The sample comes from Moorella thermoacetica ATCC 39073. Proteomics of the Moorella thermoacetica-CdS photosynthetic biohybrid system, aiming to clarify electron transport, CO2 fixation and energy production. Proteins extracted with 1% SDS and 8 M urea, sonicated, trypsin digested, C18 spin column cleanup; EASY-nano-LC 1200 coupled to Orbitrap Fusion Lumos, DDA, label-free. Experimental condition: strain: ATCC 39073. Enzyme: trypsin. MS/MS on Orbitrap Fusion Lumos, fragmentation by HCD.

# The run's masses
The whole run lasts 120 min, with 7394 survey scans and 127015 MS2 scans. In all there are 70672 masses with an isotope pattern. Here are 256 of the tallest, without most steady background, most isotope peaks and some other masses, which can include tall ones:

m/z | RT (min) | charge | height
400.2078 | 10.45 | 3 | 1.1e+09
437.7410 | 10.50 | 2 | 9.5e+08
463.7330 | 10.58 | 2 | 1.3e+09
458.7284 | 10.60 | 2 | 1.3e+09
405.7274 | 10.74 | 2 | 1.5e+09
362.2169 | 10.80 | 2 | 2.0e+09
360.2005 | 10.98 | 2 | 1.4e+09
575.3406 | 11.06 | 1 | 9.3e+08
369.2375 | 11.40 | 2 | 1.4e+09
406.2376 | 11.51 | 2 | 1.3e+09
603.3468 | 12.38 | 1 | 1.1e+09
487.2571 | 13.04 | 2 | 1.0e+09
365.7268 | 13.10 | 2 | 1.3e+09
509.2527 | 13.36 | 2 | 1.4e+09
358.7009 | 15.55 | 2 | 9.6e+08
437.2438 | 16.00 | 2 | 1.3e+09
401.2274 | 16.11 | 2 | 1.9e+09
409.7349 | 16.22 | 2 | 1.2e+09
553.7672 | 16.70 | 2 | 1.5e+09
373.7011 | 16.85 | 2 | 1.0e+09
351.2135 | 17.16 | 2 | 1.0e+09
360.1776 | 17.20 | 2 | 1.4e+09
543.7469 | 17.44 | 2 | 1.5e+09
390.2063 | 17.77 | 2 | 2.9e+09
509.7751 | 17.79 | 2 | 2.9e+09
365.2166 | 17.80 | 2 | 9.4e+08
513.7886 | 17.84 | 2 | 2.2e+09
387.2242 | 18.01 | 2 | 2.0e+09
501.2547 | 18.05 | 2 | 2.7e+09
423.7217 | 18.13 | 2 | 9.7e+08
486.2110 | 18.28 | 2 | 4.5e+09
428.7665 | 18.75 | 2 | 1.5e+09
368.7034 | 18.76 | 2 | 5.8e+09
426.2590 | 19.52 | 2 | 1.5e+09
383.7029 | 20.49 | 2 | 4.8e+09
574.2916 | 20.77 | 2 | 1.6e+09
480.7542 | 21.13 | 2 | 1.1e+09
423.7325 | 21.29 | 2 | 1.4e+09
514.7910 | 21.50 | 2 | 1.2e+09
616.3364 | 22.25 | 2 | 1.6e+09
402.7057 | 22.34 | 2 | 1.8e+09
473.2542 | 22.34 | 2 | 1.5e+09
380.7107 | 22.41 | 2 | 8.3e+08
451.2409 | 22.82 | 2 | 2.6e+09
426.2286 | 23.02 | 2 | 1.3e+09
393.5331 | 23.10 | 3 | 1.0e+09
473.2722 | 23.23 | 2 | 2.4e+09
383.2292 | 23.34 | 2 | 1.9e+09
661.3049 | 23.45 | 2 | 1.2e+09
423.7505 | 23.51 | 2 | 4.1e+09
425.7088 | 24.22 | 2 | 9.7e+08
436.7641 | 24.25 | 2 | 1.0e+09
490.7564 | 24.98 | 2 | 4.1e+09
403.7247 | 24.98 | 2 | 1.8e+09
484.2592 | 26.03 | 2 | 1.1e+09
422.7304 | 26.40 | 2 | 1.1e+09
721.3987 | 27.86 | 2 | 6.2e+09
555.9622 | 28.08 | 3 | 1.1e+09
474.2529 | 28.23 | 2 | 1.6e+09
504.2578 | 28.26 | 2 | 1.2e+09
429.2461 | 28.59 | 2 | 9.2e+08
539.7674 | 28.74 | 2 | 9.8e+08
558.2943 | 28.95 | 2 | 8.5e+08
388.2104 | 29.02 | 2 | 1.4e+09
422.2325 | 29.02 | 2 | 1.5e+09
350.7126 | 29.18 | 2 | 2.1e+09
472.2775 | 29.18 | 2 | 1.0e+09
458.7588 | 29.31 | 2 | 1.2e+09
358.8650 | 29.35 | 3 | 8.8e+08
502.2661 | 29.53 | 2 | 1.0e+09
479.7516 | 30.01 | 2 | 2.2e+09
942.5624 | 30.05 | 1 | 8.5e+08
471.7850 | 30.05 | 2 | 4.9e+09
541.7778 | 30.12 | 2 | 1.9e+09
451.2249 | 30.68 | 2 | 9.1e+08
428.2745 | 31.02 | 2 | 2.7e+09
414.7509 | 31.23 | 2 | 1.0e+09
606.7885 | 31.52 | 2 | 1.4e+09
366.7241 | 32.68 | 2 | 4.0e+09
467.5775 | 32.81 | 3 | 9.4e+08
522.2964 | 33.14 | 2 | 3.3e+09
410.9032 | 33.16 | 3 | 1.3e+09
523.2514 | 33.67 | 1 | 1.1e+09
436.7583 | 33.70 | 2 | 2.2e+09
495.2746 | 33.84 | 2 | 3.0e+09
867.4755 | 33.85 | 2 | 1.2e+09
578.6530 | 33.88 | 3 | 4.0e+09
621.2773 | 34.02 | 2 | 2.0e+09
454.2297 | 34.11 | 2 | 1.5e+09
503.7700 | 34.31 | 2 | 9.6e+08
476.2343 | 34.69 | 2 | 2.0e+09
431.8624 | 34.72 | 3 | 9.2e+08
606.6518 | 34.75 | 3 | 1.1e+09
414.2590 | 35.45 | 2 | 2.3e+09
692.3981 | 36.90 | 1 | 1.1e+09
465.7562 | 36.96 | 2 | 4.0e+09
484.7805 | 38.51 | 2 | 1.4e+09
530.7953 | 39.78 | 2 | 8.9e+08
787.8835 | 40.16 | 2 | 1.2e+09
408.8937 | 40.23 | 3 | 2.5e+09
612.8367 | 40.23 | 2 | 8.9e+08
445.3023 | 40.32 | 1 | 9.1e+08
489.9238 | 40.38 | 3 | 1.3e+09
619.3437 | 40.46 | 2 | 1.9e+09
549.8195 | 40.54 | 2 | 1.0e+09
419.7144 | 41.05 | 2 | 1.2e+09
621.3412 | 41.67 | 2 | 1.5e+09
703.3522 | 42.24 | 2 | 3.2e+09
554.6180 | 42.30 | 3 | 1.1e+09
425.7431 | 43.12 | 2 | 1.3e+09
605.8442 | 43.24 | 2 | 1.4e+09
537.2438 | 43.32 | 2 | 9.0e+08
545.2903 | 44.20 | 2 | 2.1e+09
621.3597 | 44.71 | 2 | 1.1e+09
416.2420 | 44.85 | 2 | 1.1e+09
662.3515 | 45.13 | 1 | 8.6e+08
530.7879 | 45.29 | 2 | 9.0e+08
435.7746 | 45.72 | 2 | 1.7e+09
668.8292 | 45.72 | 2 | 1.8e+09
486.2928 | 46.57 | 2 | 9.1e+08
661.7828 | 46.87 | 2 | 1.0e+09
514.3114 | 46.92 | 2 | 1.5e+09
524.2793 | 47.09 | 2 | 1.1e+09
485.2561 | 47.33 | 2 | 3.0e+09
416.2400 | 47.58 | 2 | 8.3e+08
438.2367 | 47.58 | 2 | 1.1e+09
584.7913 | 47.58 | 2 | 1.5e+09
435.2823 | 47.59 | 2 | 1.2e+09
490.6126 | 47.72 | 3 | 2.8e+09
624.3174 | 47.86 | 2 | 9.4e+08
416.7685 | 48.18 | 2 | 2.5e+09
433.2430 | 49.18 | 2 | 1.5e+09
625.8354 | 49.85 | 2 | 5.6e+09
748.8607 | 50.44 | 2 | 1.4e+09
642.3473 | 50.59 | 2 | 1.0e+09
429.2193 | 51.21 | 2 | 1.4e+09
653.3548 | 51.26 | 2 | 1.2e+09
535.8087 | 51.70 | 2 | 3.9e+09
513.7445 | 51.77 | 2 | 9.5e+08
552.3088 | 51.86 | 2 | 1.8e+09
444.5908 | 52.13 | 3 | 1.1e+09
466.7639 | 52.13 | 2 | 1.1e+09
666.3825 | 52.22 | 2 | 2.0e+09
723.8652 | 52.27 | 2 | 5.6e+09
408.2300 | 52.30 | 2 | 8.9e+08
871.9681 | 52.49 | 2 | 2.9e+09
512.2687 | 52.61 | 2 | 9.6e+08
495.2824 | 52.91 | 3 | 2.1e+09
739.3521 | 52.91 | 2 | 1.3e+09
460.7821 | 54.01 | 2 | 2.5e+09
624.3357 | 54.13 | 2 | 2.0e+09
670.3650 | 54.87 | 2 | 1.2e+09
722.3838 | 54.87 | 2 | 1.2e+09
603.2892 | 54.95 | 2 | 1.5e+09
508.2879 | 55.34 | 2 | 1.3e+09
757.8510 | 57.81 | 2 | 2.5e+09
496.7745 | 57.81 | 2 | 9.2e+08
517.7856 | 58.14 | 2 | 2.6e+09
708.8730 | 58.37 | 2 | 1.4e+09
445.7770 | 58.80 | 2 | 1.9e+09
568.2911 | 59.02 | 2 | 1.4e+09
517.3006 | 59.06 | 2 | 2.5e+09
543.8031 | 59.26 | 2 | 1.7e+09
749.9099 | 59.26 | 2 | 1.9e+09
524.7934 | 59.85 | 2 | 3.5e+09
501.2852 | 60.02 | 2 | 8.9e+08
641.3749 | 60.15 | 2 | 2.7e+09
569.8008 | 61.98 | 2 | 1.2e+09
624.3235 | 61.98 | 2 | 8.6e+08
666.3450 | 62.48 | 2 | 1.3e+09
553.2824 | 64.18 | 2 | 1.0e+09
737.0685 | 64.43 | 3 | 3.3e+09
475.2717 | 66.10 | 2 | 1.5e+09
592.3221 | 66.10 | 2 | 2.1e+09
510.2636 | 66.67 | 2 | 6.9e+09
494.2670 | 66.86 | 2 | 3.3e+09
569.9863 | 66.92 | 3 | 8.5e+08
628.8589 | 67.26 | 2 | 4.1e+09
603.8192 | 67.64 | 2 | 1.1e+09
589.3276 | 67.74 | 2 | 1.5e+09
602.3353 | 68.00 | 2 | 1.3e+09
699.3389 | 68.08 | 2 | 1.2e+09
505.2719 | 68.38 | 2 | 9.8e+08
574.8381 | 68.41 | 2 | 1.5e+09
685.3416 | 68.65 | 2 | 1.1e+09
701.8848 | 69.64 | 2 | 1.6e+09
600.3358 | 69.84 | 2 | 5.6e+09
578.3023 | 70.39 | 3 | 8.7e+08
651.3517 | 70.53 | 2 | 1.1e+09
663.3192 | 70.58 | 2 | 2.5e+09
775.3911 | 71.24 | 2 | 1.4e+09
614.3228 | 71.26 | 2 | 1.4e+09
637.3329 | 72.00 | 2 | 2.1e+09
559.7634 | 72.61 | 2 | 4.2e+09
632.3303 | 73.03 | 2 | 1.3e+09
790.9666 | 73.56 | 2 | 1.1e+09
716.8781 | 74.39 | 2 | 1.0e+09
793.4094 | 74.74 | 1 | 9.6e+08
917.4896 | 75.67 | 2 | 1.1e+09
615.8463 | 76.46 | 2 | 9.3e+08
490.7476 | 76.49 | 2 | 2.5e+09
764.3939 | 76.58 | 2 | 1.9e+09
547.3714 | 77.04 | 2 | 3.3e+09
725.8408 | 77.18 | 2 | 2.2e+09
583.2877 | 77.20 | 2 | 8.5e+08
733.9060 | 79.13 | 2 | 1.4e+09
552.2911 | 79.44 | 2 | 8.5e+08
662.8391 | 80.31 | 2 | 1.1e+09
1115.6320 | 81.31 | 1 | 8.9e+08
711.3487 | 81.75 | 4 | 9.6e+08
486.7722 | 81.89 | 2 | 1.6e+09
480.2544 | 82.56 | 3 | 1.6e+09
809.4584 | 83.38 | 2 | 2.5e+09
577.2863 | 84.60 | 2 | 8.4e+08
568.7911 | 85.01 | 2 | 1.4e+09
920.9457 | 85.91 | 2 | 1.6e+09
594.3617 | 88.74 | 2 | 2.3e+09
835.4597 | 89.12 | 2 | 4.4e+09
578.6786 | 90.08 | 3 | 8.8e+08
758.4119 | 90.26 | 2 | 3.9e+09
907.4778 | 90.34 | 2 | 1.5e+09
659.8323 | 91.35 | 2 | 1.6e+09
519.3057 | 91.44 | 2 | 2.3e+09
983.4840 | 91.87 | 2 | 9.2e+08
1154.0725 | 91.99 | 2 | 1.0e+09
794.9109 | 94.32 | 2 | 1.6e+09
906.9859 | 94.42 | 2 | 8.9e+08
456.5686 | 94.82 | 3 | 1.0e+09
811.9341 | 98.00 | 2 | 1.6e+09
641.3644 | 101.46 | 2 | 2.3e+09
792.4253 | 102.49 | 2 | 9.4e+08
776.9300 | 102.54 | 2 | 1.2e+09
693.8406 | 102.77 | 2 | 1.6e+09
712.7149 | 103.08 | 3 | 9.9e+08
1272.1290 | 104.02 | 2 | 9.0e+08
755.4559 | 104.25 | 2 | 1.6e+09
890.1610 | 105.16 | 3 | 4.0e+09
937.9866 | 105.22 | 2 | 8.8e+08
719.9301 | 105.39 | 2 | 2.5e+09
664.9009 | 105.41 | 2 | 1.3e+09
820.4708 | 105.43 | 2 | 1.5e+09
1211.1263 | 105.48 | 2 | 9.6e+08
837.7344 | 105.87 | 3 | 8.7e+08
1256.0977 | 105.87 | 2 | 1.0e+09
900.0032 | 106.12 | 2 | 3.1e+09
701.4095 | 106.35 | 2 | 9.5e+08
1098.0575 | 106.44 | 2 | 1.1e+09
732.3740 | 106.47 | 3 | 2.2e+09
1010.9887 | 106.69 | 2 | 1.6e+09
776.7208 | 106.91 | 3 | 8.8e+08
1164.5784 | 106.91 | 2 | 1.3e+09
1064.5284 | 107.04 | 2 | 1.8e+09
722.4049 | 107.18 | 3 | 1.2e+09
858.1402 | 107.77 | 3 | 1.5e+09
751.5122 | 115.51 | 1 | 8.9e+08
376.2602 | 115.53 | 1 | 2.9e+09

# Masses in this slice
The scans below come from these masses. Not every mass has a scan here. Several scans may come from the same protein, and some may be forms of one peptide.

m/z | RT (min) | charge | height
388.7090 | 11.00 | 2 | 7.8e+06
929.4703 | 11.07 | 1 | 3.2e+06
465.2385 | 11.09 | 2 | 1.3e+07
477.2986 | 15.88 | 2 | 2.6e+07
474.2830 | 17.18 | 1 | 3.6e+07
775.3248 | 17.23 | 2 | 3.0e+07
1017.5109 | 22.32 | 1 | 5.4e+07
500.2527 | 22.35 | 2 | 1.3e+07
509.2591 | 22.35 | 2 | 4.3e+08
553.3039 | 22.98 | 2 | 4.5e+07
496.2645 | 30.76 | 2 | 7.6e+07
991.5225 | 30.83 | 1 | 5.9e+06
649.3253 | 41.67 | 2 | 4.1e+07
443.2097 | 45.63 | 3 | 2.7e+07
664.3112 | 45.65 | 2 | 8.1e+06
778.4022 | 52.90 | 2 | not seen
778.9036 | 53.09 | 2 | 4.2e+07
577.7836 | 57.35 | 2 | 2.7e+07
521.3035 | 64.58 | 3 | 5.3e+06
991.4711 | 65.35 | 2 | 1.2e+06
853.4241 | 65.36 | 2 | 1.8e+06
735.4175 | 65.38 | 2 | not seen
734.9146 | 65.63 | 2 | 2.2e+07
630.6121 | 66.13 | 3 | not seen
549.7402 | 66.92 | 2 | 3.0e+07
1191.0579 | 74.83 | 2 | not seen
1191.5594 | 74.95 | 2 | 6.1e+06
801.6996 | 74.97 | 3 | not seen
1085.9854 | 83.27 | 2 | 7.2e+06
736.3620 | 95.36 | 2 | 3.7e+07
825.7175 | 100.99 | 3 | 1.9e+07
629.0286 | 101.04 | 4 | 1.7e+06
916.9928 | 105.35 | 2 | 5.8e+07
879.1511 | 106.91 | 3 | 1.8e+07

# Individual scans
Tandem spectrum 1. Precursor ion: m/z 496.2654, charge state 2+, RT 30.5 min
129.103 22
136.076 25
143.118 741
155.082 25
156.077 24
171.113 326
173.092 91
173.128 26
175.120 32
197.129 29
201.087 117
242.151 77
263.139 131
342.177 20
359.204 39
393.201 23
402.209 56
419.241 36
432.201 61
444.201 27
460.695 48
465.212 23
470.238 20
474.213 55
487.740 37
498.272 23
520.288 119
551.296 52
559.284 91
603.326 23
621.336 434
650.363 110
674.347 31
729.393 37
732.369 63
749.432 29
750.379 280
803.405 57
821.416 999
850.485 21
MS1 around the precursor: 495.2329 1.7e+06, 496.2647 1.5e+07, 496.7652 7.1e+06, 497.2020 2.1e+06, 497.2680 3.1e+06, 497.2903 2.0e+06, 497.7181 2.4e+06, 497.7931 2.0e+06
Peptide: AVAETTRPF
Est. probability: 0.99
Marked peaks:
143.118  a2
171.113  b2
173.092  internal AE-CO
201.087  internal AE
242.151  b3
263.139  y2
359.204  internal TTR
402.209  y3-NH3
419.241  y3
520.288  y4
603.326  y5-H2O
621.336  y5
729.393  b7
732.369  y6-H2O
750.379  y6
803.405  y7-H2O
821.416  y7

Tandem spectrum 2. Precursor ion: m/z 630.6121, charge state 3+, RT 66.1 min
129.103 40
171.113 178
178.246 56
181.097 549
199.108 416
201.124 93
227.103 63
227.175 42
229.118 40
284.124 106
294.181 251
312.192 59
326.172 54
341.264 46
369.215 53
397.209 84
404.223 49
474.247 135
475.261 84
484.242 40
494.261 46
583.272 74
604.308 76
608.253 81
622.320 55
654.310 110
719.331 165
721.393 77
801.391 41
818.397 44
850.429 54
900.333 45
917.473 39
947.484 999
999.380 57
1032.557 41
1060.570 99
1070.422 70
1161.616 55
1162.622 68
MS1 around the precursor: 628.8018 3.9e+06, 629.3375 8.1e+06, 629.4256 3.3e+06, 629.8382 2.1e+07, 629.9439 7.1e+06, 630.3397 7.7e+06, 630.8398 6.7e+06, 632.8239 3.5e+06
Peptide: no confident match

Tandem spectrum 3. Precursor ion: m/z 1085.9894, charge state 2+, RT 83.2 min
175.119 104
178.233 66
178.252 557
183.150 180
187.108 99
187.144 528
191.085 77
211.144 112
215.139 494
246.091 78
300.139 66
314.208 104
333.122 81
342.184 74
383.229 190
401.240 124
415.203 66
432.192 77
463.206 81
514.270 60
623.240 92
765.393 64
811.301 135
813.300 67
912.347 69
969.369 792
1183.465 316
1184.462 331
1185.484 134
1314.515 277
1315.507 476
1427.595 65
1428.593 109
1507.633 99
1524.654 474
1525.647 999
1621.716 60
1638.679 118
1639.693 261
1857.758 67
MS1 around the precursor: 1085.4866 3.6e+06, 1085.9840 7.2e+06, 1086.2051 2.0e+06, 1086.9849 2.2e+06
Peptide: TIVSMNPIMVDGTGMC[+57.0215]GAC[+57.0215]R at M+1
Est. probability: 0.95
Marked peaks:
175.119  y1
183.150  internal PI-CO
187.108  internal VS
187.144  a2
211.144  internal PI
215.139  b2
246.091  internal MN
314.208  b3
333.122  internal SMN
342.184  internal PIM
383.229  b4-H2O
401.240  b4
432.192  internal VSMN
463.206  y4
514.270  b5-H2O
623.240  y5
811.301  y7
912.347  y8
969.369  y9
1183.465  y11
1184.462  y11 iso1
1314.515  y12
1427.595  y13
1428.593  y13 iso1
1507.633  y14-NH3
1524.654  y14
1525.647  y14 iso1
1638.679  y15
1639.693  y15 iso1

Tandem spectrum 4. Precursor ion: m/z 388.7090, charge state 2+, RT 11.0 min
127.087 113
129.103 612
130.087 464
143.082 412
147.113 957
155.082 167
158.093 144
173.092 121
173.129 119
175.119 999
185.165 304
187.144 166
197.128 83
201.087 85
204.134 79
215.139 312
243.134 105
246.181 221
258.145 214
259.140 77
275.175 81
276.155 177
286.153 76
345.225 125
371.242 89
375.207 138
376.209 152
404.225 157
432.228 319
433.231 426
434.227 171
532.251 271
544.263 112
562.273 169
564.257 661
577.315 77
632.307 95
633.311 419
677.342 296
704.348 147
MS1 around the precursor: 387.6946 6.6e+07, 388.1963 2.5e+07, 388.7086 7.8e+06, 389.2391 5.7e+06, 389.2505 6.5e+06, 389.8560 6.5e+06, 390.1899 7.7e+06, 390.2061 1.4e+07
Peptide: VSVGGETK
Est. probability: 0.85
Marked peaks:
129.103  y1-H2O
130.087  y1-NH3
147.113  y1
434.227  y4
677.342  y7

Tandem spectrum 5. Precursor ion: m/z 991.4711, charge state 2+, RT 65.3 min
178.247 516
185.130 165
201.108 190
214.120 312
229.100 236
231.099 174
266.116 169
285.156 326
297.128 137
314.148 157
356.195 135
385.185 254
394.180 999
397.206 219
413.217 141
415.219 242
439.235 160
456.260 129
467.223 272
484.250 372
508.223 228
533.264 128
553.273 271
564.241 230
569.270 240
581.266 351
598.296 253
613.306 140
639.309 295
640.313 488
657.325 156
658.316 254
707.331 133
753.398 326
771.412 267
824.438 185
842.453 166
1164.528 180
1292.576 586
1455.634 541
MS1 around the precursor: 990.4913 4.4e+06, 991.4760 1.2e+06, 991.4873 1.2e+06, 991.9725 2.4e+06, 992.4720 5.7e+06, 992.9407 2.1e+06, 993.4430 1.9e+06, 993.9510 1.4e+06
Peptide: unknown

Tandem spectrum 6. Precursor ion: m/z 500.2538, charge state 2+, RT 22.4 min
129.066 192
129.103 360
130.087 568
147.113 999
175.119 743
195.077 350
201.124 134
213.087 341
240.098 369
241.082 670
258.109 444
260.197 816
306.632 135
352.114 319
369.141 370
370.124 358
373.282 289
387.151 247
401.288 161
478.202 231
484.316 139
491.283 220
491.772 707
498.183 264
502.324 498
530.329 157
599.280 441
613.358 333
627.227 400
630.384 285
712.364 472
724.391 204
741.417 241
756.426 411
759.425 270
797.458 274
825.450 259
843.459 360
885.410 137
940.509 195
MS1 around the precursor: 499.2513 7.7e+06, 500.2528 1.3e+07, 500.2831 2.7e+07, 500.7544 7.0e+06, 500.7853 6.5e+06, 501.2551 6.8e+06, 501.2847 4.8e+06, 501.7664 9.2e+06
Peptide: EE[-18.0106]EQEIIK
Est. probability: 0.35
Other possibilities: E[-18.0106]EEQEIIK, 0.35; EEE[-18.0106]QEIIK, 0.20
Same sequence; the site is what is uncertain.
Marked peaks (first sequence):
129.103  y1-H2O
130.087  y1-NH3
147.113  y1
213.087  a2
240.098  internal EQ-H2O
241.082  b2
258.109  internal EQ
260.197  y2
352.114  b3-H2O
369.141  internal E[-18.0106]EQ
370.124  b3
373.282  y3
387.151  internal EQE
484.316  y4-H2O
498.183  b4
502.324  y4
613.358  y5-NH3
627.227  b5
630.384  y5
741.417  y6-H2O
759.425  y6

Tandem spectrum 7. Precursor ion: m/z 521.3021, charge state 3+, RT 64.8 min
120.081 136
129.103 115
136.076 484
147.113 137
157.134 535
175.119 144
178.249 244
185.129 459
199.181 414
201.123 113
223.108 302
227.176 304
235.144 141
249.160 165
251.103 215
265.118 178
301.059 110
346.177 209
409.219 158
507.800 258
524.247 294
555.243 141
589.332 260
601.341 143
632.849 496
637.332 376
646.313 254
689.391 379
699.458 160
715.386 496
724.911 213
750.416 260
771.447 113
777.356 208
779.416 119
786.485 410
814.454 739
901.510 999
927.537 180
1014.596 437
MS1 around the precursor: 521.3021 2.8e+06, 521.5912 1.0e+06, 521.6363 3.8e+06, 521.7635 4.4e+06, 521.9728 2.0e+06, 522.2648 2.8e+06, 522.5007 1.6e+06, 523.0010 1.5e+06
Peptide: LALSYIDSSVRPLK
Est. probability: 0.99
Marked peaks:
129.103  y1-H2O
136.076  imm Y
147.113  y1
157.134  a2
185.129  b2
201.123  internal LS
223.108  internal SY-CO
251.103  internal SY
507.800  y9++
589.332  y10++
632.849  y11++
689.391  y12++
699.458  y6
724.911  y13++
786.485  y7
901.510  y8
1014.596  y9

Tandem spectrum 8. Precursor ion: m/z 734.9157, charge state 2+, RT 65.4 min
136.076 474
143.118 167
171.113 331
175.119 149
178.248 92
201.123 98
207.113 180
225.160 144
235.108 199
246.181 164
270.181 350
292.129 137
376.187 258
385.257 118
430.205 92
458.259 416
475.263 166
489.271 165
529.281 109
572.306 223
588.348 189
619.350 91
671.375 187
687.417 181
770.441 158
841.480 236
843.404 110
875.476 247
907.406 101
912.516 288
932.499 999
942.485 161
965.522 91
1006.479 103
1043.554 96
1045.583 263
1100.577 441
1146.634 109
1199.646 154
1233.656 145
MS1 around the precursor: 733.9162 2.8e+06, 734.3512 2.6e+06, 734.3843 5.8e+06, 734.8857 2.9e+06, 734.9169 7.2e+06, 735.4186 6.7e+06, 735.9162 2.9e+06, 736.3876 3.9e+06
Peptide: VAVVGMAAVVNPDVK
Est. probability: 0.99
Marked peaks:
143.118  a2
171.113  b2
246.181  y2
270.181  b3
458.259  y4
572.306  y5
671.375  y6
770.441  y7
841.480  y8
912.516  y9
1043.554  y10
1100.577  y11
1199.646  y12

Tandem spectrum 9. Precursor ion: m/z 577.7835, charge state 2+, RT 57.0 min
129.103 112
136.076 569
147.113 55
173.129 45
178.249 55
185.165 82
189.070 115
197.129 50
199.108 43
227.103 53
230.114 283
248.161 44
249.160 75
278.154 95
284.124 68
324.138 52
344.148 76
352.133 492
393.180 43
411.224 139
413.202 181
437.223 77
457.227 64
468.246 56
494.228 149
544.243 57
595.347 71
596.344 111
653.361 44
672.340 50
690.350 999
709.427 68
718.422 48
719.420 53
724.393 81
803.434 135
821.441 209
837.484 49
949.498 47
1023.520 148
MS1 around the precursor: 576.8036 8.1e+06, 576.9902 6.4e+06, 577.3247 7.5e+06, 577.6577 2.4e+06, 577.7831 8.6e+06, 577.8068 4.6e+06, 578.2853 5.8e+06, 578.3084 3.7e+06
Peptide: MGYIPVTDMK
Est. probability: 0.99
Marked peaks:
129.103  y1-H2O
136.076  imm Y
147.113  y1
189.070  b2
197.129  internal PV
278.154  y2
324.138  a3
352.133  b3
393.180  y3
413.202  internal PVTD
494.228  y4
544.243  internal PVTDM
672.340  y6-H2O
690.350  y6
803.434  y7
1023.520  y9

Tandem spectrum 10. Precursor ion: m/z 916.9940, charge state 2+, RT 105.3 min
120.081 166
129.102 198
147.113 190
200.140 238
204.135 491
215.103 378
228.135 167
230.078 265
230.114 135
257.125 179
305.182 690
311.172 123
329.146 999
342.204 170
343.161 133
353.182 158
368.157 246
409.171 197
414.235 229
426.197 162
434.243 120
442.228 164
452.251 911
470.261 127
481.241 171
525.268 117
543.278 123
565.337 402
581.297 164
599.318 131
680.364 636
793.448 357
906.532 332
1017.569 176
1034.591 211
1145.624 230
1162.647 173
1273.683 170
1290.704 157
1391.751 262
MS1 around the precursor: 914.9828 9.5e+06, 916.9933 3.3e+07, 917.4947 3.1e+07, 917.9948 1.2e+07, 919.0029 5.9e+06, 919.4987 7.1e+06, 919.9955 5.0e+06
Peptide: VDNLTQQQLIDIFTGK
Est. probability: 0.99
Marked peaks:
120.081  imm F
129.102  y1-H2O
147.113  y1
200.140  internal NL-CO
204.135  y2
215.103  b2
228.135  internal NL
230.078  internal DN
230.114  internal TQ
257.125  internal QQ
305.182  y3
329.146  b3
342.204  internal LID
343.161  internal DNL
414.235  a4
434.243  y4-H2O
442.228  b4
452.251  y4
470.261  internal QLID
525.268  b5-H2O
543.278  b5
565.337  y5
680.364  y6
793.448  y7
906.532  y8
1017.569  y9-NH3
1034.591  y9
1145.624  y10-NH3
1162.647  y10
1273.683  y11-NH3
1290.704  y11
1391.751  y12

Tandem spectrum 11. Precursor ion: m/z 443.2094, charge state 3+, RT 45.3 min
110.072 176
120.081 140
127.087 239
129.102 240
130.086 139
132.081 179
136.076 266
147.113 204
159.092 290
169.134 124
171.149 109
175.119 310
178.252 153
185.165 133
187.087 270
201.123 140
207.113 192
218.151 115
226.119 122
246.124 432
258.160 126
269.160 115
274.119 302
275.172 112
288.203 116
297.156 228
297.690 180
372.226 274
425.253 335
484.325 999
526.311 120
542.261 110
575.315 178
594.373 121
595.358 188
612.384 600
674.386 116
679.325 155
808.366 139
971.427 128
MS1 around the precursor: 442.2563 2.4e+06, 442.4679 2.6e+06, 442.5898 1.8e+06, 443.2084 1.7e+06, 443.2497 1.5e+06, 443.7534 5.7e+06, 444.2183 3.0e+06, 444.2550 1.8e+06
Peptide: VWAYEHMYTK
Est. probability: 0.99
Marked peaks:
110.072  imm H
129.102  y1-H2O
130.086  y1-NH3
136.076  imm Y
147.113  y1
159.092  imm W
258.160  a2
542.261  y4
679.325  y5
808.366  y6
971.427  y7

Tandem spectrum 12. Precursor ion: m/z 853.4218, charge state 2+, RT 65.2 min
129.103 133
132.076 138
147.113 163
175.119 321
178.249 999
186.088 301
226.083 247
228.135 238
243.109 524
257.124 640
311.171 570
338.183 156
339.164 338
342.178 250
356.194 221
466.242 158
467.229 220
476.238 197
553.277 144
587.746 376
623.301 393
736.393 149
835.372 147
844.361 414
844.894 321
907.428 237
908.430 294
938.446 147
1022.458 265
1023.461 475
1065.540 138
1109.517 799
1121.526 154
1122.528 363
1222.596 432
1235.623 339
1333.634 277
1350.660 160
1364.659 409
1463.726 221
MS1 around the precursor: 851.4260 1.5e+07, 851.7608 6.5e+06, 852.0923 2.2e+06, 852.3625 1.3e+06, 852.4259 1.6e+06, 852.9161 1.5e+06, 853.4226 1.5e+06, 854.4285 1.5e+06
Peptide: QGAVQIGNSDIFAEEK
Est. probability: 0.99
Marked peaks:
129.103  y1-H2O
147.113  y1
186.088  b2
228.135  internal VQ
257.124  b3
338.183  b4-H2O
339.164  b4-NH3
356.194  b4
466.242  b5-H2O
467.229  b5-NH3
476.238  y4
623.301  y5
736.393  y6
938.446  y8
1065.540  b11-H2O
1109.517  y10
1222.596  y11
1333.634  y12-NH3
1350.660  y12

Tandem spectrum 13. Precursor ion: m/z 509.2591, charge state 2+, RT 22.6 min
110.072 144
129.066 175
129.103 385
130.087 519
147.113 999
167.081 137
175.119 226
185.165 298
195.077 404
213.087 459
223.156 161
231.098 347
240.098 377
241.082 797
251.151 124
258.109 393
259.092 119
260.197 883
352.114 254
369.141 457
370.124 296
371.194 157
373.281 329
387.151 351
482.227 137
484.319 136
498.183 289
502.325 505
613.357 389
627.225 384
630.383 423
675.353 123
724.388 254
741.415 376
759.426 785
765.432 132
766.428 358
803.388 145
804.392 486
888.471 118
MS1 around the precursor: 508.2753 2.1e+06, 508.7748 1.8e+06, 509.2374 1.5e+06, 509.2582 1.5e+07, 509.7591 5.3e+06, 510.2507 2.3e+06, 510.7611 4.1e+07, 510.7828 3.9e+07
Peptide: EEEQEIIK
Est. probability: 0.99
Marked peaks:
129.103  y1-H2O
130.087  y1-NH3
147.113  y1
231.098  a2
240.098  internal EQ-H2O
241.082  b2-H2O
258.109  internal EQ
259.092  b2
260.197  y2
369.141  internal EEQ-H2O
370.124  b3-H2O
371.194  internal QEI
373.281  y3
387.151  internal EEQ
484.319  y4-H2O
498.183  b4-H2O
502.325  y4
613.357  y5-NH3
627.225  b5-H2O
630.383  y5
741.415  y6-H2O
759.426  y6
888.471  y7

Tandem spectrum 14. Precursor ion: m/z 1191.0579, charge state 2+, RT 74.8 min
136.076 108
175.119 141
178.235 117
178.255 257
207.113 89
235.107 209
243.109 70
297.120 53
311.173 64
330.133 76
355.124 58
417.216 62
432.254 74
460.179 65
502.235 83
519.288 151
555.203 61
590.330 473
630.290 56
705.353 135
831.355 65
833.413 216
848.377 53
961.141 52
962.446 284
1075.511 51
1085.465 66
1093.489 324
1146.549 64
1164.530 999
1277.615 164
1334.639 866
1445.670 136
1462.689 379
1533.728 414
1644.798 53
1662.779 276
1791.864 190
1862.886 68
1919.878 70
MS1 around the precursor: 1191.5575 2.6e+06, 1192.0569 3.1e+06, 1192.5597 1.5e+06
Peptide: YALNGAEEAQGIAMEQDASGTVR
Est. probability: 0.99
Marked peaks:
136.076  imm Y
175.119  y1
207.113  a2
235.107  b2
243.109  internal NGA
432.254  y4
502.235  b5-NH3
519.288  y5
590.330  y6
705.353  y7
831.355  b8-NH3
833.413  y8
848.377  b8
962.446  y9
1093.489  y10
1164.530  y11
1277.615  y12
1334.639  y13
1445.670  y14-NH3
1462.689  y14
1533.728  y15
1662.779  y16
1862.886  y18
1919.878  y19

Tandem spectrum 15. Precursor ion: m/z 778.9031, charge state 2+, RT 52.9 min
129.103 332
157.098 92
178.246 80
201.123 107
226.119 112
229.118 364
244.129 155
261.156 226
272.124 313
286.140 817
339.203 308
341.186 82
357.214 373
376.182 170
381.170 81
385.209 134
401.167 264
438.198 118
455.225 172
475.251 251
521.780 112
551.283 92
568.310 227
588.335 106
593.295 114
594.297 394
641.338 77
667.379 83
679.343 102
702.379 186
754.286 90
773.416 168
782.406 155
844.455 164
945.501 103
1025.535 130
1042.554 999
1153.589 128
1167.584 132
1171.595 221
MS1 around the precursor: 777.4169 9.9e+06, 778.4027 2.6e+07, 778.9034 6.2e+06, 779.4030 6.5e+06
Peptide: IDGVEPTAANIVDNK at M+1
Est. probability: 0.99
Marked peaks:
129.103  y1-H2O
157.098  internal GV
201.123  a2
229.118  b2
244.129  y2-NH3
261.156  y2
272.124  internal DGV
286.140  b3
357.214  a4
376.182  y3
385.209  b4
401.167  internal DGVE
455.225  internal PTAAN
475.251  y4
521.780  y10++
568.310  internal PTAANI
588.335  y5
593.295  b6-H2O
594.297  b6-H2O iso1
702.379  y6
773.416  y7
844.455  y8
945.501  y9
1025.535  y10-NH3
1042.554  y10
1153.589  y11-H2O
1171.595  y11

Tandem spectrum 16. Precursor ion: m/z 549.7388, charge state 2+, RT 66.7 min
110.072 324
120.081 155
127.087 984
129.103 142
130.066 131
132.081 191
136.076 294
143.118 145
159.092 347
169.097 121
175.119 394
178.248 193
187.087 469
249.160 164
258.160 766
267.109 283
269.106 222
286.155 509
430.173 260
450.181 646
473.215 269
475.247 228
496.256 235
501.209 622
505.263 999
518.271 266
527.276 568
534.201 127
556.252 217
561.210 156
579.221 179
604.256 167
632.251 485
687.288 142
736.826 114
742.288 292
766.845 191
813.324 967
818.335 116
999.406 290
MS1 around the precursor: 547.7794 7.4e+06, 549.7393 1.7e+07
Against scan 11, the neutral mass is about 229.14 Da lighter. Moved by the same mass: scan 11's y5 to 450.181 (y3 here), y6 to 579.221 (y4 here), y7 to 742.288 (y5 here).
Peptide: VWAYEHMY
Est. probability: 0.99
Marked peaks:
110.072  imm H
136.076  imm Y
159.092  imm W
258.160  a2
286.155  b2
430.173  internal YEH
450.181  y3
501.209  internal AYEH
561.210  y4-H2O
579.221  y4
742.288  y5
813.324  y6
999.406  y7

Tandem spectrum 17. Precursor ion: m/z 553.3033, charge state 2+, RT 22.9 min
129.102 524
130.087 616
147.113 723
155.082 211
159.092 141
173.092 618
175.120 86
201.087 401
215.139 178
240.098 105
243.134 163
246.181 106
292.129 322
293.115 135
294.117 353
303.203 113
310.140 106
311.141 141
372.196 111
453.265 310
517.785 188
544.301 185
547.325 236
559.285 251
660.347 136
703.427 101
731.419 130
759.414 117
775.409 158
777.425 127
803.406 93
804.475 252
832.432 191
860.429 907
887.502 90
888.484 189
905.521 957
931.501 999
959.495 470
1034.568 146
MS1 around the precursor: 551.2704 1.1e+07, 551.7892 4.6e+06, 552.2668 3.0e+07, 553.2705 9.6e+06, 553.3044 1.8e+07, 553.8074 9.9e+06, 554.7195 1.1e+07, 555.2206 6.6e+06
Peptide: AETTRPFGVK
Est. probability: 0.99
Marked peaks:
129.102  y1-H2O
130.087  y1-NH3
147.113  y1
173.092  a2
201.087  b2
246.181  y2
303.203  y3
453.265  y8++
517.785  y9++
544.301  prec-H2O++
547.325  y5
559.285  b5
703.427  y6
775.409  a7
803.406  b7
804.475  y7
832.432  a8
860.429  b8
905.521  y8
931.501  a9
959.495  b9
1034.568  y9

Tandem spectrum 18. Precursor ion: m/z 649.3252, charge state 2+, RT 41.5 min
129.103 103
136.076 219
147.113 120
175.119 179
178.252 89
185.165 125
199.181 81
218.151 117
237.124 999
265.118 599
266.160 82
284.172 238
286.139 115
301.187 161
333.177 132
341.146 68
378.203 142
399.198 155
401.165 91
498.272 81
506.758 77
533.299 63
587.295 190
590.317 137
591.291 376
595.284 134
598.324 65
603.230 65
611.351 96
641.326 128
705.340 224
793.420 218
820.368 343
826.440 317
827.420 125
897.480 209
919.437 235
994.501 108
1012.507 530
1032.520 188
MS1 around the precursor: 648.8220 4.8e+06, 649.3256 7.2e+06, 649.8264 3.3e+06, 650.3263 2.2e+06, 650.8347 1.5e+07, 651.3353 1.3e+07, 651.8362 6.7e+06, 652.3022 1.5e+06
Peptide: DGIDASQLVDHK
Est. probability: 0.99
Marked peaks:
129.103  y1-H2O
147.113  y1
266.160  y2-H2O
284.172  y2
286.139  b3
399.198  y3
401.165  b4
498.272  y4
506.758  y9++
611.351  y5
826.440  y7
897.480  y8
994.501  y9-H2O
1012.507  y9

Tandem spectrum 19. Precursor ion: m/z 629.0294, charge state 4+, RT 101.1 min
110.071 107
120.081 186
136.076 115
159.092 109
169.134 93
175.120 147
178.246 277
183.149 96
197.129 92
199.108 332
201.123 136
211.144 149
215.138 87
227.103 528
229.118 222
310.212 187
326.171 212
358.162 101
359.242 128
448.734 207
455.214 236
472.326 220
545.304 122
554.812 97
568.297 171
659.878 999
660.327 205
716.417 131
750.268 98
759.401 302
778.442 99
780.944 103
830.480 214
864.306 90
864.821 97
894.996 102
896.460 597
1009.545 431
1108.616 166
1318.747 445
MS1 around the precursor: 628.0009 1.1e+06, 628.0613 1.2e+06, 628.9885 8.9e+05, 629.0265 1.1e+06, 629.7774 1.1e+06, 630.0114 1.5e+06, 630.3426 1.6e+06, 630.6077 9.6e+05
Peptide: FAC[+57.0215]VDGPEFDGHEIDWQLALR plus a calcium ion in place of two protons (+37.947 Da), site not determined
Est. probability: 0.40
Marked peaks:
110.071  imm H
120.081  imm F
159.092  imm W
175.120  y1
359.242  y3
472.326  y4
750.268  b13++

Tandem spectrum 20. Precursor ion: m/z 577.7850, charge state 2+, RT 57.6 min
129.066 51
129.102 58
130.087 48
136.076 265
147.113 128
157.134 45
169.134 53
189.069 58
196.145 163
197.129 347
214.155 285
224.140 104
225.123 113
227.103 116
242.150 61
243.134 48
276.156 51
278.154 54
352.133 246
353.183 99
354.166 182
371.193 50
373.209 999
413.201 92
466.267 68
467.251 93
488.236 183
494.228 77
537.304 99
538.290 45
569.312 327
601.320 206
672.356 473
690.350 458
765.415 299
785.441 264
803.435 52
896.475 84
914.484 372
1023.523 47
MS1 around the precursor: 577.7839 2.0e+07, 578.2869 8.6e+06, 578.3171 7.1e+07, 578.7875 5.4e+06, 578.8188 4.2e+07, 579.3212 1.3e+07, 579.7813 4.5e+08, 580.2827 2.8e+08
The same precursor as scan 9. Shared peaks include scan 9's b2, b3, y1, y2, y4, y6, y7 and y9.
Peptide: MGYIPVTDMK
Est. probability: 0.99
Marked peaks:
129.102  y1-H2O
130.087  y1-NH3
136.076  imm Y
147.113  y1
189.069  b2
278.154  y2
352.133  b3
413.201  internal PVTD
494.228  y4
690.350  y6
803.435  y7
1023.523  y9
Probable second peptide in the scan: QIELALDPEK (2+, m/z 578.32): b2 242.150, y2 276.156, b3 371.193, y3 373.209, y4 488.236, y5 601.320, y6 672.356, y7 785.441, y8 914.484

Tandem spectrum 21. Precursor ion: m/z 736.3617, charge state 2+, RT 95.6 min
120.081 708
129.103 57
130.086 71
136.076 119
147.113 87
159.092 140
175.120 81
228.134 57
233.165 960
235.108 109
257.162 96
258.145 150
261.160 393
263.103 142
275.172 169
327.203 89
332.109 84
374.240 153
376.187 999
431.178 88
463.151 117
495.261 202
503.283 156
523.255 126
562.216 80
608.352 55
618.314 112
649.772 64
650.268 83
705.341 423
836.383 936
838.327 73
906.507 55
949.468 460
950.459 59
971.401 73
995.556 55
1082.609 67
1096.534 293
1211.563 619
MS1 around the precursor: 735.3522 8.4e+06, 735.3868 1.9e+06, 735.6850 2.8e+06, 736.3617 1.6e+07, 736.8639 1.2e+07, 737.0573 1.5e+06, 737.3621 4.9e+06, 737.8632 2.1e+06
Peptide: FLDFIMSDEVQK
Est. probability: 0.99
Marked peaks:
120.081  imm F
129.103  y1-H2O
130.086  y1-NH3
147.113  y1
228.134  internal VQ
233.165  a2
235.108  internal DF-CO
257.162  y2-H2O
258.145  y2-NH3
261.160  b2
263.103  internal DF
275.172  y2
332.109  internal SDE
374.240  y3
376.187  b3
431.178  internal SDEV
463.151  internal MSDE
495.261  a4
503.283  y4
523.255  b4
618.314  y5
705.341  y6
836.383  y7
949.468  y8
1096.534  y9
1211.563  y10

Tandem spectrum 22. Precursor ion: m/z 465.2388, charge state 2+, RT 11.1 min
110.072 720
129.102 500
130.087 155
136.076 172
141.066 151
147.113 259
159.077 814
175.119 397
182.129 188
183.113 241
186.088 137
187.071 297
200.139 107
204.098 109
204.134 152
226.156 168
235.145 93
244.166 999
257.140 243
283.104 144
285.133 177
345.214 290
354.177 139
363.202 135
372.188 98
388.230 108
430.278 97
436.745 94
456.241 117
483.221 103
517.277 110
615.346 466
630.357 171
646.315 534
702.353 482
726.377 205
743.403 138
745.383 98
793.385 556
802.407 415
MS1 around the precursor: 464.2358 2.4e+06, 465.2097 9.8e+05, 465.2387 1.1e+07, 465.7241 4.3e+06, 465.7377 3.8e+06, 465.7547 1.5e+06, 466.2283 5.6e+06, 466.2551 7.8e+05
Peptide: DAQGNVTPK
Est. probability: 0.99
Marked peaks:
129.102  y1-H2O
130.087  y1-NH3
147.113  y1
159.077  a2
187.071  b2
226.156  y2-H2O
244.166  y2
345.214  y3
363.202  y7-H2O++
615.346  y6
726.377  y7-NH3
743.403  y7
Probable second peptide in the scan: KGDAEAALR (2+, m/z 465.75): y1 175.119, b4 372.188, y4 430.278, y6 630.357, y7 745.383, y8 802.407

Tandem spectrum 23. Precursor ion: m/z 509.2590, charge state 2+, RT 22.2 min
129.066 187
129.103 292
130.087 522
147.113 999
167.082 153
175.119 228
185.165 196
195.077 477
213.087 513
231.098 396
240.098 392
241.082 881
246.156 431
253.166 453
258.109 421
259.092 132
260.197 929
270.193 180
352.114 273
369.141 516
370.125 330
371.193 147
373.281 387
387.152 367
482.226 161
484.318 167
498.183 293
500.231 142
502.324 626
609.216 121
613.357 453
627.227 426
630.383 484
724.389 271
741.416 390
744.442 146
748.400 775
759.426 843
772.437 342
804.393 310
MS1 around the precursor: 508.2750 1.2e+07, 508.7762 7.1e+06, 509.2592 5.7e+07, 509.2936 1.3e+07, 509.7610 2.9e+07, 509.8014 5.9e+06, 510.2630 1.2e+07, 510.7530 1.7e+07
Same precursor as scan 13 and at about the same time. The peaks in common include scan 13's b2, y1, y2, y3, y4, y5 and y6.
Peptide: EEEQEIIK
Est. probability: 0.99
Marked peaks:
129.103  y1-H2O
130.087  y1-NH3
147.113  y1
231.098  a2
240.098  internal EQ-H2O
241.082  b2-H2O
258.109  internal EQ
259.092  b2
260.197  y2
369.141  internal EEQ-H2O
370.125  b3-H2O
371.193  internal QEI
373.281  y3
387.152  internal EEQ
484.318  y4-H2O
498.183  b4-H2O
502.324  y4
613.357  y5-NH3
627.227  b5-H2O
630.383  y5
741.416  y6-H2O
759.426  y6

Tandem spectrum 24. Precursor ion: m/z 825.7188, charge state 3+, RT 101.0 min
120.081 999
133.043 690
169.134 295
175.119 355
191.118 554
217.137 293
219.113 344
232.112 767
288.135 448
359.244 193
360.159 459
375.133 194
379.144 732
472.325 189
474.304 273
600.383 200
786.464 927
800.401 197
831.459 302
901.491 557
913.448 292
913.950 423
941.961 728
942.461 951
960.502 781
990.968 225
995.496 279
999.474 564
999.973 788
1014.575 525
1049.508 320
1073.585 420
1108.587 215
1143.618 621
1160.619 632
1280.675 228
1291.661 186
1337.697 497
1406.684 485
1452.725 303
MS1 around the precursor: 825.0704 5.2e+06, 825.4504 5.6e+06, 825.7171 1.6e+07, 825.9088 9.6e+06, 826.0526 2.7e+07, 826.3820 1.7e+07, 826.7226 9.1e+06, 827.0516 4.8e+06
Peptide: FAC[+57.0215]VDGPEFDGHEIDWQLALR
Est. probability: 0.99
Marked peaks:
120.081  imm F
133.043  imm C(cam)
175.119  y1
191.118  a2
219.113  b2
359.244  y3
375.133  internal C[+57.0215]VD
379.144  b3
472.325  y4
600.383  y5
786.464  y6
800.401  y13++
901.491  y7
913.448  y15++
913.950  y15++ iso1
941.961  y16++
942.461  y16++ iso1
990.968  y17-NH3++
999.474  y17++
999.973  y17++ iso1
1014.575  y8
1143.618  y9
1280.675  y10
1337.697  y11
1452.725  y12
Probable second peptide in the scan: LMDMSIEELDLSVR (2+, m/z 825.91): b3 360.159, y4 474.304, y7 831.459, y8 960.502, y9 1073.585, y10 1160.619, y11 1291.661, y12 1406.684

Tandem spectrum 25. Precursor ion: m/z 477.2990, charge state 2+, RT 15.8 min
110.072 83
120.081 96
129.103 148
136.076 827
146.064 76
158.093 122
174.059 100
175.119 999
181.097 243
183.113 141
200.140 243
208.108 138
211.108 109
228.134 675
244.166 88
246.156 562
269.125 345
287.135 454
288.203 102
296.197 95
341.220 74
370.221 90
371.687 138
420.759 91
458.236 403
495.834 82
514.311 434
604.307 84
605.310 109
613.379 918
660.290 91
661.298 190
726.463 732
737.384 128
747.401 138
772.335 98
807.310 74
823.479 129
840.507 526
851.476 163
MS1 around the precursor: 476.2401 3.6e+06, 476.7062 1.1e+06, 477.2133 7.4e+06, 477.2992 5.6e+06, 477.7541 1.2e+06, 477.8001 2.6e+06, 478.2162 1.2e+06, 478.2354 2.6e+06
Peptide: INIVNRPK
Est. probability: 0.99
Marked peaks:
129.103  y1-H2O
200.140  a2
211.108  b2-NH3
228.134  b2
244.166  y2
341.220  b3
370.221  internal VNR
420.759  y7++
514.311  y4
613.379  y5
726.463  y6
823.479  y7-NH3
840.507  y7

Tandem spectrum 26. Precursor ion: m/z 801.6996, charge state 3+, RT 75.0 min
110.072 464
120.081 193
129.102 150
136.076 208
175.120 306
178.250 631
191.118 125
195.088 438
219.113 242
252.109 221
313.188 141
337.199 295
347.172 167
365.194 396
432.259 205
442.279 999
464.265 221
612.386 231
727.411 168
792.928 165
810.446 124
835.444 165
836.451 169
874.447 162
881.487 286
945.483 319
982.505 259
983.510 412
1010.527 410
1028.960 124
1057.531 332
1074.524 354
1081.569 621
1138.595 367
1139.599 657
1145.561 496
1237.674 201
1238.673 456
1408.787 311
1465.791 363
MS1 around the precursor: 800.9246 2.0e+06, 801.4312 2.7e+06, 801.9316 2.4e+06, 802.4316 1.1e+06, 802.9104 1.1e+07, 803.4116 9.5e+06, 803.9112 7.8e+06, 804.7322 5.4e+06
Peptide: no confident match

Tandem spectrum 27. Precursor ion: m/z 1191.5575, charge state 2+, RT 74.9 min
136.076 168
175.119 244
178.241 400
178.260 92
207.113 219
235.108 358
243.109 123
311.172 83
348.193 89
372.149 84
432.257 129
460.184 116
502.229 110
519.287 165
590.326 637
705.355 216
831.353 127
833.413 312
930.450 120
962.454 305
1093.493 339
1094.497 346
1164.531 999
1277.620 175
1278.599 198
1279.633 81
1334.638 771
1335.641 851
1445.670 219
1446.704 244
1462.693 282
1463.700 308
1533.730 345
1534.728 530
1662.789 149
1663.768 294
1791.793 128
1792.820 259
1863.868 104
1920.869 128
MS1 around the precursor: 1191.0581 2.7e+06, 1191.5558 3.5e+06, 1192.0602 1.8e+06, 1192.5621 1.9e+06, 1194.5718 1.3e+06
Peptide: YALNGAEEAQGIAMEQDASGTVR at M+1
Est. probability: 0.85
Other possibilities: YALN[+0.9840]GAEEAQGIAMEQDASGTVR, 0.10
Either deamidation, or the instrument picked a heavier isotope.
Marked peaks (first sequence):
136.076  imm Y
175.119  y1
207.113  a2
235.108  b2
243.109  internal NGA
348.193  b3
372.149  internal NGAE
432.257  y4
460.184  internal AMEQ
502.229  b5-NH3
519.287  y5
590.326  y6
705.355  y7
831.353  b8-NH3
833.413  y8
962.454  y9
1093.493  y10
1094.497  y10 iso1
1164.531  y11
1277.620  y12
1334.638  y13
1335.641  y13 iso1
1445.670  y14-NH3
1462.693  y14
1463.700  y14 iso1
1533.730  y15
1534.728  y15 iso1
1662.789  y16
1791.793  b17

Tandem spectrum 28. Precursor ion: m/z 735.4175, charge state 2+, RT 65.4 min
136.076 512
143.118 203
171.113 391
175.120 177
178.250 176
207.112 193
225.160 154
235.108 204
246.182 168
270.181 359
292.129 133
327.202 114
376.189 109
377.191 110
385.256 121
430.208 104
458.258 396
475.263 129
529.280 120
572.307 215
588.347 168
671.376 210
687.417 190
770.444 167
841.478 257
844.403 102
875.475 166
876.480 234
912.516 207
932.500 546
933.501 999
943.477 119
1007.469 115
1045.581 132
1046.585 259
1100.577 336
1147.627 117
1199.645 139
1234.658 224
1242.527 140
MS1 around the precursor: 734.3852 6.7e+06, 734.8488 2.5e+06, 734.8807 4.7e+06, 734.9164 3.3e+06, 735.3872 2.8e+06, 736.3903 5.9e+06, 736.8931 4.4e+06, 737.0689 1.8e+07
Peptide: VAVVGMAAVVNPDVK at M+1
Est. probability: 0.99
Marked peaks:
143.118  a2
171.113  b2
246.182  y2
270.181  b3
327.202  internal AVVG
458.258  y4
572.307  y5
671.376  y6
770.444  y7
841.478  y8
912.516  y9
1100.577  y11
1199.645  y12

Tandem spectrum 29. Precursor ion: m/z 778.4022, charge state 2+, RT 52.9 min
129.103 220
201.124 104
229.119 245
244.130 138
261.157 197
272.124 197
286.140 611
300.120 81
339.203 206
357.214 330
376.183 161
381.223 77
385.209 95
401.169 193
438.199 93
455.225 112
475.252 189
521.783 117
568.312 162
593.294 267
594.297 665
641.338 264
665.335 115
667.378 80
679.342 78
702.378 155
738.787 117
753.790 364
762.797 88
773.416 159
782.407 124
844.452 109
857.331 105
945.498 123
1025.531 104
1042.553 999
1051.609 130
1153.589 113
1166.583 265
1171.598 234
Peptide: IDGVEPTAANIVDNK
Est. probability: 0.99
Marked peaks:
129.103  y1-H2O
201.124  a2
229.119  b2
244.130  y2-NH3
261.157  y2
272.124  internal DGV
286.140  b3
357.214  a4
376.183  y3
385.209  b4
401.169  internal DGVE
455.225  internal PTAAN
475.252  y4
521.783  y10++
568.312  internal PTAANI
593.294  b6-H2O
702.378  y6
773.416  y7
844.452  y8
945.498  y9
1025.531  y10-NH3
1042.553  y10
1153.589  y11-H2O
1171.598  y11

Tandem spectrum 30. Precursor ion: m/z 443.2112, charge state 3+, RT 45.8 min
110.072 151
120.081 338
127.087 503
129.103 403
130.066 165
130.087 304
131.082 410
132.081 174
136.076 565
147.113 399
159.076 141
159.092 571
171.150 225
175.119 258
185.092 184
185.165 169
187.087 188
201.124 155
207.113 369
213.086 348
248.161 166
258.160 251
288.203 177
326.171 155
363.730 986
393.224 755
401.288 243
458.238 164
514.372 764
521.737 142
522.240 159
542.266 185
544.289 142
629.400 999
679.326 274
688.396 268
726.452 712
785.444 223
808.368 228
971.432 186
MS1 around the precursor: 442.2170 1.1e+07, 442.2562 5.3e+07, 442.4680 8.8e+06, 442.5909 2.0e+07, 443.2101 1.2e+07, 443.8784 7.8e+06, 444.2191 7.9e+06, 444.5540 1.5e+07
The same precursor as scan 11 and at about the same time. Recurring here: scan 11's y1, y4, y5, y6 and y7.
Peptide: VWAYEHMYTK
Est. probability: 0.99
Marked peaks:
110.072  imm H
129.103  y1-H2O
130.087  y1-NH3
136.076  imm Y
147.113  y1
159.092  imm W
248.161  y2
258.160  a2
521.737  y8++
522.240  y8++ iso1
542.266  y4
679.326  y5
808.368  y6
971.432  y7
Probable second peptide in the scan: SAPDLILR (2+, m/z 442.76): b2 159.076, y1 175.119, y2 288.203, y3 401.288, y4 514.372, y5 629.400, y6 726.452

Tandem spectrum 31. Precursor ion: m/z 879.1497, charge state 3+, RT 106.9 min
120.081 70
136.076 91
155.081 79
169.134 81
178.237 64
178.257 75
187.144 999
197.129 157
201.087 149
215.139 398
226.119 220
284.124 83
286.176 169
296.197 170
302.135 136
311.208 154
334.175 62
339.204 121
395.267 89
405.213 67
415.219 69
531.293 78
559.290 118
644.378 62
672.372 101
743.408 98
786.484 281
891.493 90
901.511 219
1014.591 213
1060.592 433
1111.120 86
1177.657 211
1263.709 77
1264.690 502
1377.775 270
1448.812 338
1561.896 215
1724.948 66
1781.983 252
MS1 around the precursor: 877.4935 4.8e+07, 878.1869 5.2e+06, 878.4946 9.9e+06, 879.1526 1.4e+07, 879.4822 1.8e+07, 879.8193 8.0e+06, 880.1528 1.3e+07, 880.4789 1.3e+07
Compared with scan 7, the neutral mass is about 1073.54 Da heavier. Shared peaks include scan 7's y7, y8 and y9.
Peptide: TIAETPGAIGYLALSYIDSSVRPLK
Est. probability: 0.99
Marked peaks:
136.076  imm Y
155.081  internal PG
187.144  a2
197.129  b2-H2O
201.087  internal AE
215.139  b2
226.119  internal PGA
284.124  internal AET-H2O
286.176  b3
302.135  internal AET
334.175  internal IGY
339.204  internal PGAI
405.213  internal AIGY
415.219  b4
559.290  internal PGAIGY
786.484  y7
891.493  y16++
901.511  y8
1014.591  y9
1060.592  y20++
1111.120  y21++
1177.657  y10
1264.690  y11
1377.775  y12
1448.812  y13
1561.896  y14
1724.948  y15
1781.983  y16

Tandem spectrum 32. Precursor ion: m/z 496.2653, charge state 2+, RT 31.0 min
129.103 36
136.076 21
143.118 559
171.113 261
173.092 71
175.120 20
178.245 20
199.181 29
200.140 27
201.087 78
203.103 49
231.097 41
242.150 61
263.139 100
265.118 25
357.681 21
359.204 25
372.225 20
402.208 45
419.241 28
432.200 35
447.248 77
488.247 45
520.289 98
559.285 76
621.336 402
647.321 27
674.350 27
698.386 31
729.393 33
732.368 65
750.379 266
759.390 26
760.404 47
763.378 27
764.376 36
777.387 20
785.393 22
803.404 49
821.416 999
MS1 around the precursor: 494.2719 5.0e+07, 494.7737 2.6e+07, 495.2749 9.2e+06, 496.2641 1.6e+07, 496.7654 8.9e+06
The same precursor as scan 1 and at about the same time. Shared peaks include that scan's b3, b7, y2, y3, y4, y5, y6 and y7.
Peptide: AVAETTRPF
Est. probability: 0.99
Marked peaks:
143.118  a2
171.113  b2
173.092  internal AE-CO
201.087  internal AE
203.103  internal TT
231.097  internal ET
242.150  b3
263.139  y2
359.204  internal TTR
419.241  y3
488.247  internal ETTR
520.289  y4
621.336  y5
729.393  b7
732.368  y6-H2O
750.379  y6
803.404  y7-H2O
821.416  y7

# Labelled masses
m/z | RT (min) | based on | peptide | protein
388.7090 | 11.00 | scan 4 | VSVGGETK | Sulfide dehydrogenase (Flavoprotein) subunit SudB (Q2RIB2)
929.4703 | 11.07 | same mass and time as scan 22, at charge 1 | DAQGNVTPK | Phosphate-binding protein (Q2RL86)
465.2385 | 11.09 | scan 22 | DAQGNVTPK | Phosphate-binding protein (Q2RL86)
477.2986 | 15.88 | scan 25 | INIVNRPK | Phosphate-binding protein (Q2RL86)
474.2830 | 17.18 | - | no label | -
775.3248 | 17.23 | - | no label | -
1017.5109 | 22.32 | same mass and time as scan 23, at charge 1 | EEEQEIIK | Sulfide dehydrogenase (Flavoprotein) subunit SudB (Q2RIB2)
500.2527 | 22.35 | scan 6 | EE[-18.0106]EQEIIK (site uncertain) | Sulfide dehydrogenase (Flavoprotein) subunit SudB (Q2RIB2)
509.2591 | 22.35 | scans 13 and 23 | EEEQEIIK | Sulfide dehydrogenase (Flavoprotein) subunit SudB (Q2RIB2)
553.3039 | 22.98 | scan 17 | AETTRPFGVK | Sulfide dehydrogenase (Flavoprotein) subunit SudB (Q2RIB2)
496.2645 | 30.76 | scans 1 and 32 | AVAETTRPF | Sulfide dehydrogenase (Flavoprotein) subunit SudB (Q2RIB2)
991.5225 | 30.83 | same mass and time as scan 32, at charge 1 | AVAETTRPF | Sulfide dehydrogenase (Flavoprotein) subunit SudB (Q2RIB2)
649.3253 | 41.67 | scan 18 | DGIDASQLVDHK | Phosphate-binding protein (Q2RL86)
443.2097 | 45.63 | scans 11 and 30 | VWAYEHMYTK | Phosphate-binding protein (Q2RL86)
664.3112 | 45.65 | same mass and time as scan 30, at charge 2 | VWAYEHMYTK | Phosphate-binding protein (Q2RL86)
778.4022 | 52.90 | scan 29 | IDGVEPTAANIVDNK | Phosphate-binding protein (Q2RL86)
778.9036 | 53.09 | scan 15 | IDGVEPTAANIVDNK at M+1 | Phosphate-binding protein (Q2RL86)
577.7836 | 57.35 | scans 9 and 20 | MGYIPVTDMK | Phosphate-binding protein (Q2RL86)
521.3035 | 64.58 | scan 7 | LALSYIDSSVRPLK | Phosphate-binding protein (Q2RL86)
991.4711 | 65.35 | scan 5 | no label | -
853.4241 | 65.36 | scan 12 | QGAVQIGNSDIFAEEK | Phosphate-binding protein (Q2RL86)
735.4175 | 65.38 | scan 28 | VAVVGMAAVVNPDVK at M+1 | Phosphate-binding protein (Q2RL86)
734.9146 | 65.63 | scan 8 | VAVVGMAAVVNPDVK | Phosphate-binding protein (Q2RL86)
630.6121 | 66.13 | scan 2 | no label | -
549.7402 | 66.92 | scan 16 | VWAYEHMY | Phosphate-binding protein (Q2RL86)
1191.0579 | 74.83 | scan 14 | YALNGAEEAQGIAMEQDASGTVR | Phosphate-binding protein (Q2RL86)
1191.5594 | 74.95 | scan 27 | YALNGAEEAQGIAMEQDASGTVR at M+1 | Phosphate-binding protein (Q2RL86)
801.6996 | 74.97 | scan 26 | no label | -
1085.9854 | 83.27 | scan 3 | TIVSMNPIMVDGTGMC[+57.0215]GAC[+57.0215]R at M+1 | Sulfide dehydrogenase (Flavoprotein) subunit SudB (Q2RIB2)
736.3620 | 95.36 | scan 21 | FLDFIMSDEVQK | Phosphate-binding protein (Q2RL86)
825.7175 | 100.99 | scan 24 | FAC[+57.0215]VDGPEFDGHEIDWQLALR | Sulfide dehydrogenase (Flavoprotein) subunit SudB (Q2RIB2)
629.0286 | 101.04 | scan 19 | FAC[+57.0215]VDGPEFDGHEIDWQLALR with a calcium ion in place of two protons (+37.947 Da) (unlocalised) (only a guess) | Sulfide dehydrogenase (Flavoprotein) subunit SudB (Q2RIB2), if the peptide is right
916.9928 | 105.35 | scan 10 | VDNLTQQQLIDIFTGK | Phosphate-binding protein (Q2RL86)
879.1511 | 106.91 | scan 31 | TIAETPGAIGYLALSYIDSSVRPLK | Phosphate-binding protein (Q2RL86)

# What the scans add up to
- Scans 1, 3, 4, 6, 13, 17, 23, 24 and 32: 6 peptides of Sulfide dehydrogenase (Flavoprotein) subunit SudB (Moth_1518, Q2RIB2). These scans cover residues 195-255 and 262-269 of its 279 residues. Scan 19 may belong here too.
- Scans 7, 8, 9, 10, 11, 12, 14, 15, 16, 18, 20, 21, 22, 25, 27, 28, 29, 30 and 31: 14 peptides of Phosphate-binding protein (Moth_0473, Q2RL86). These scans cover residues 95-153, 167-174, 185-207, 209-248, 251-260, 270-281, 287-296 and 300-308 of its 309 residues.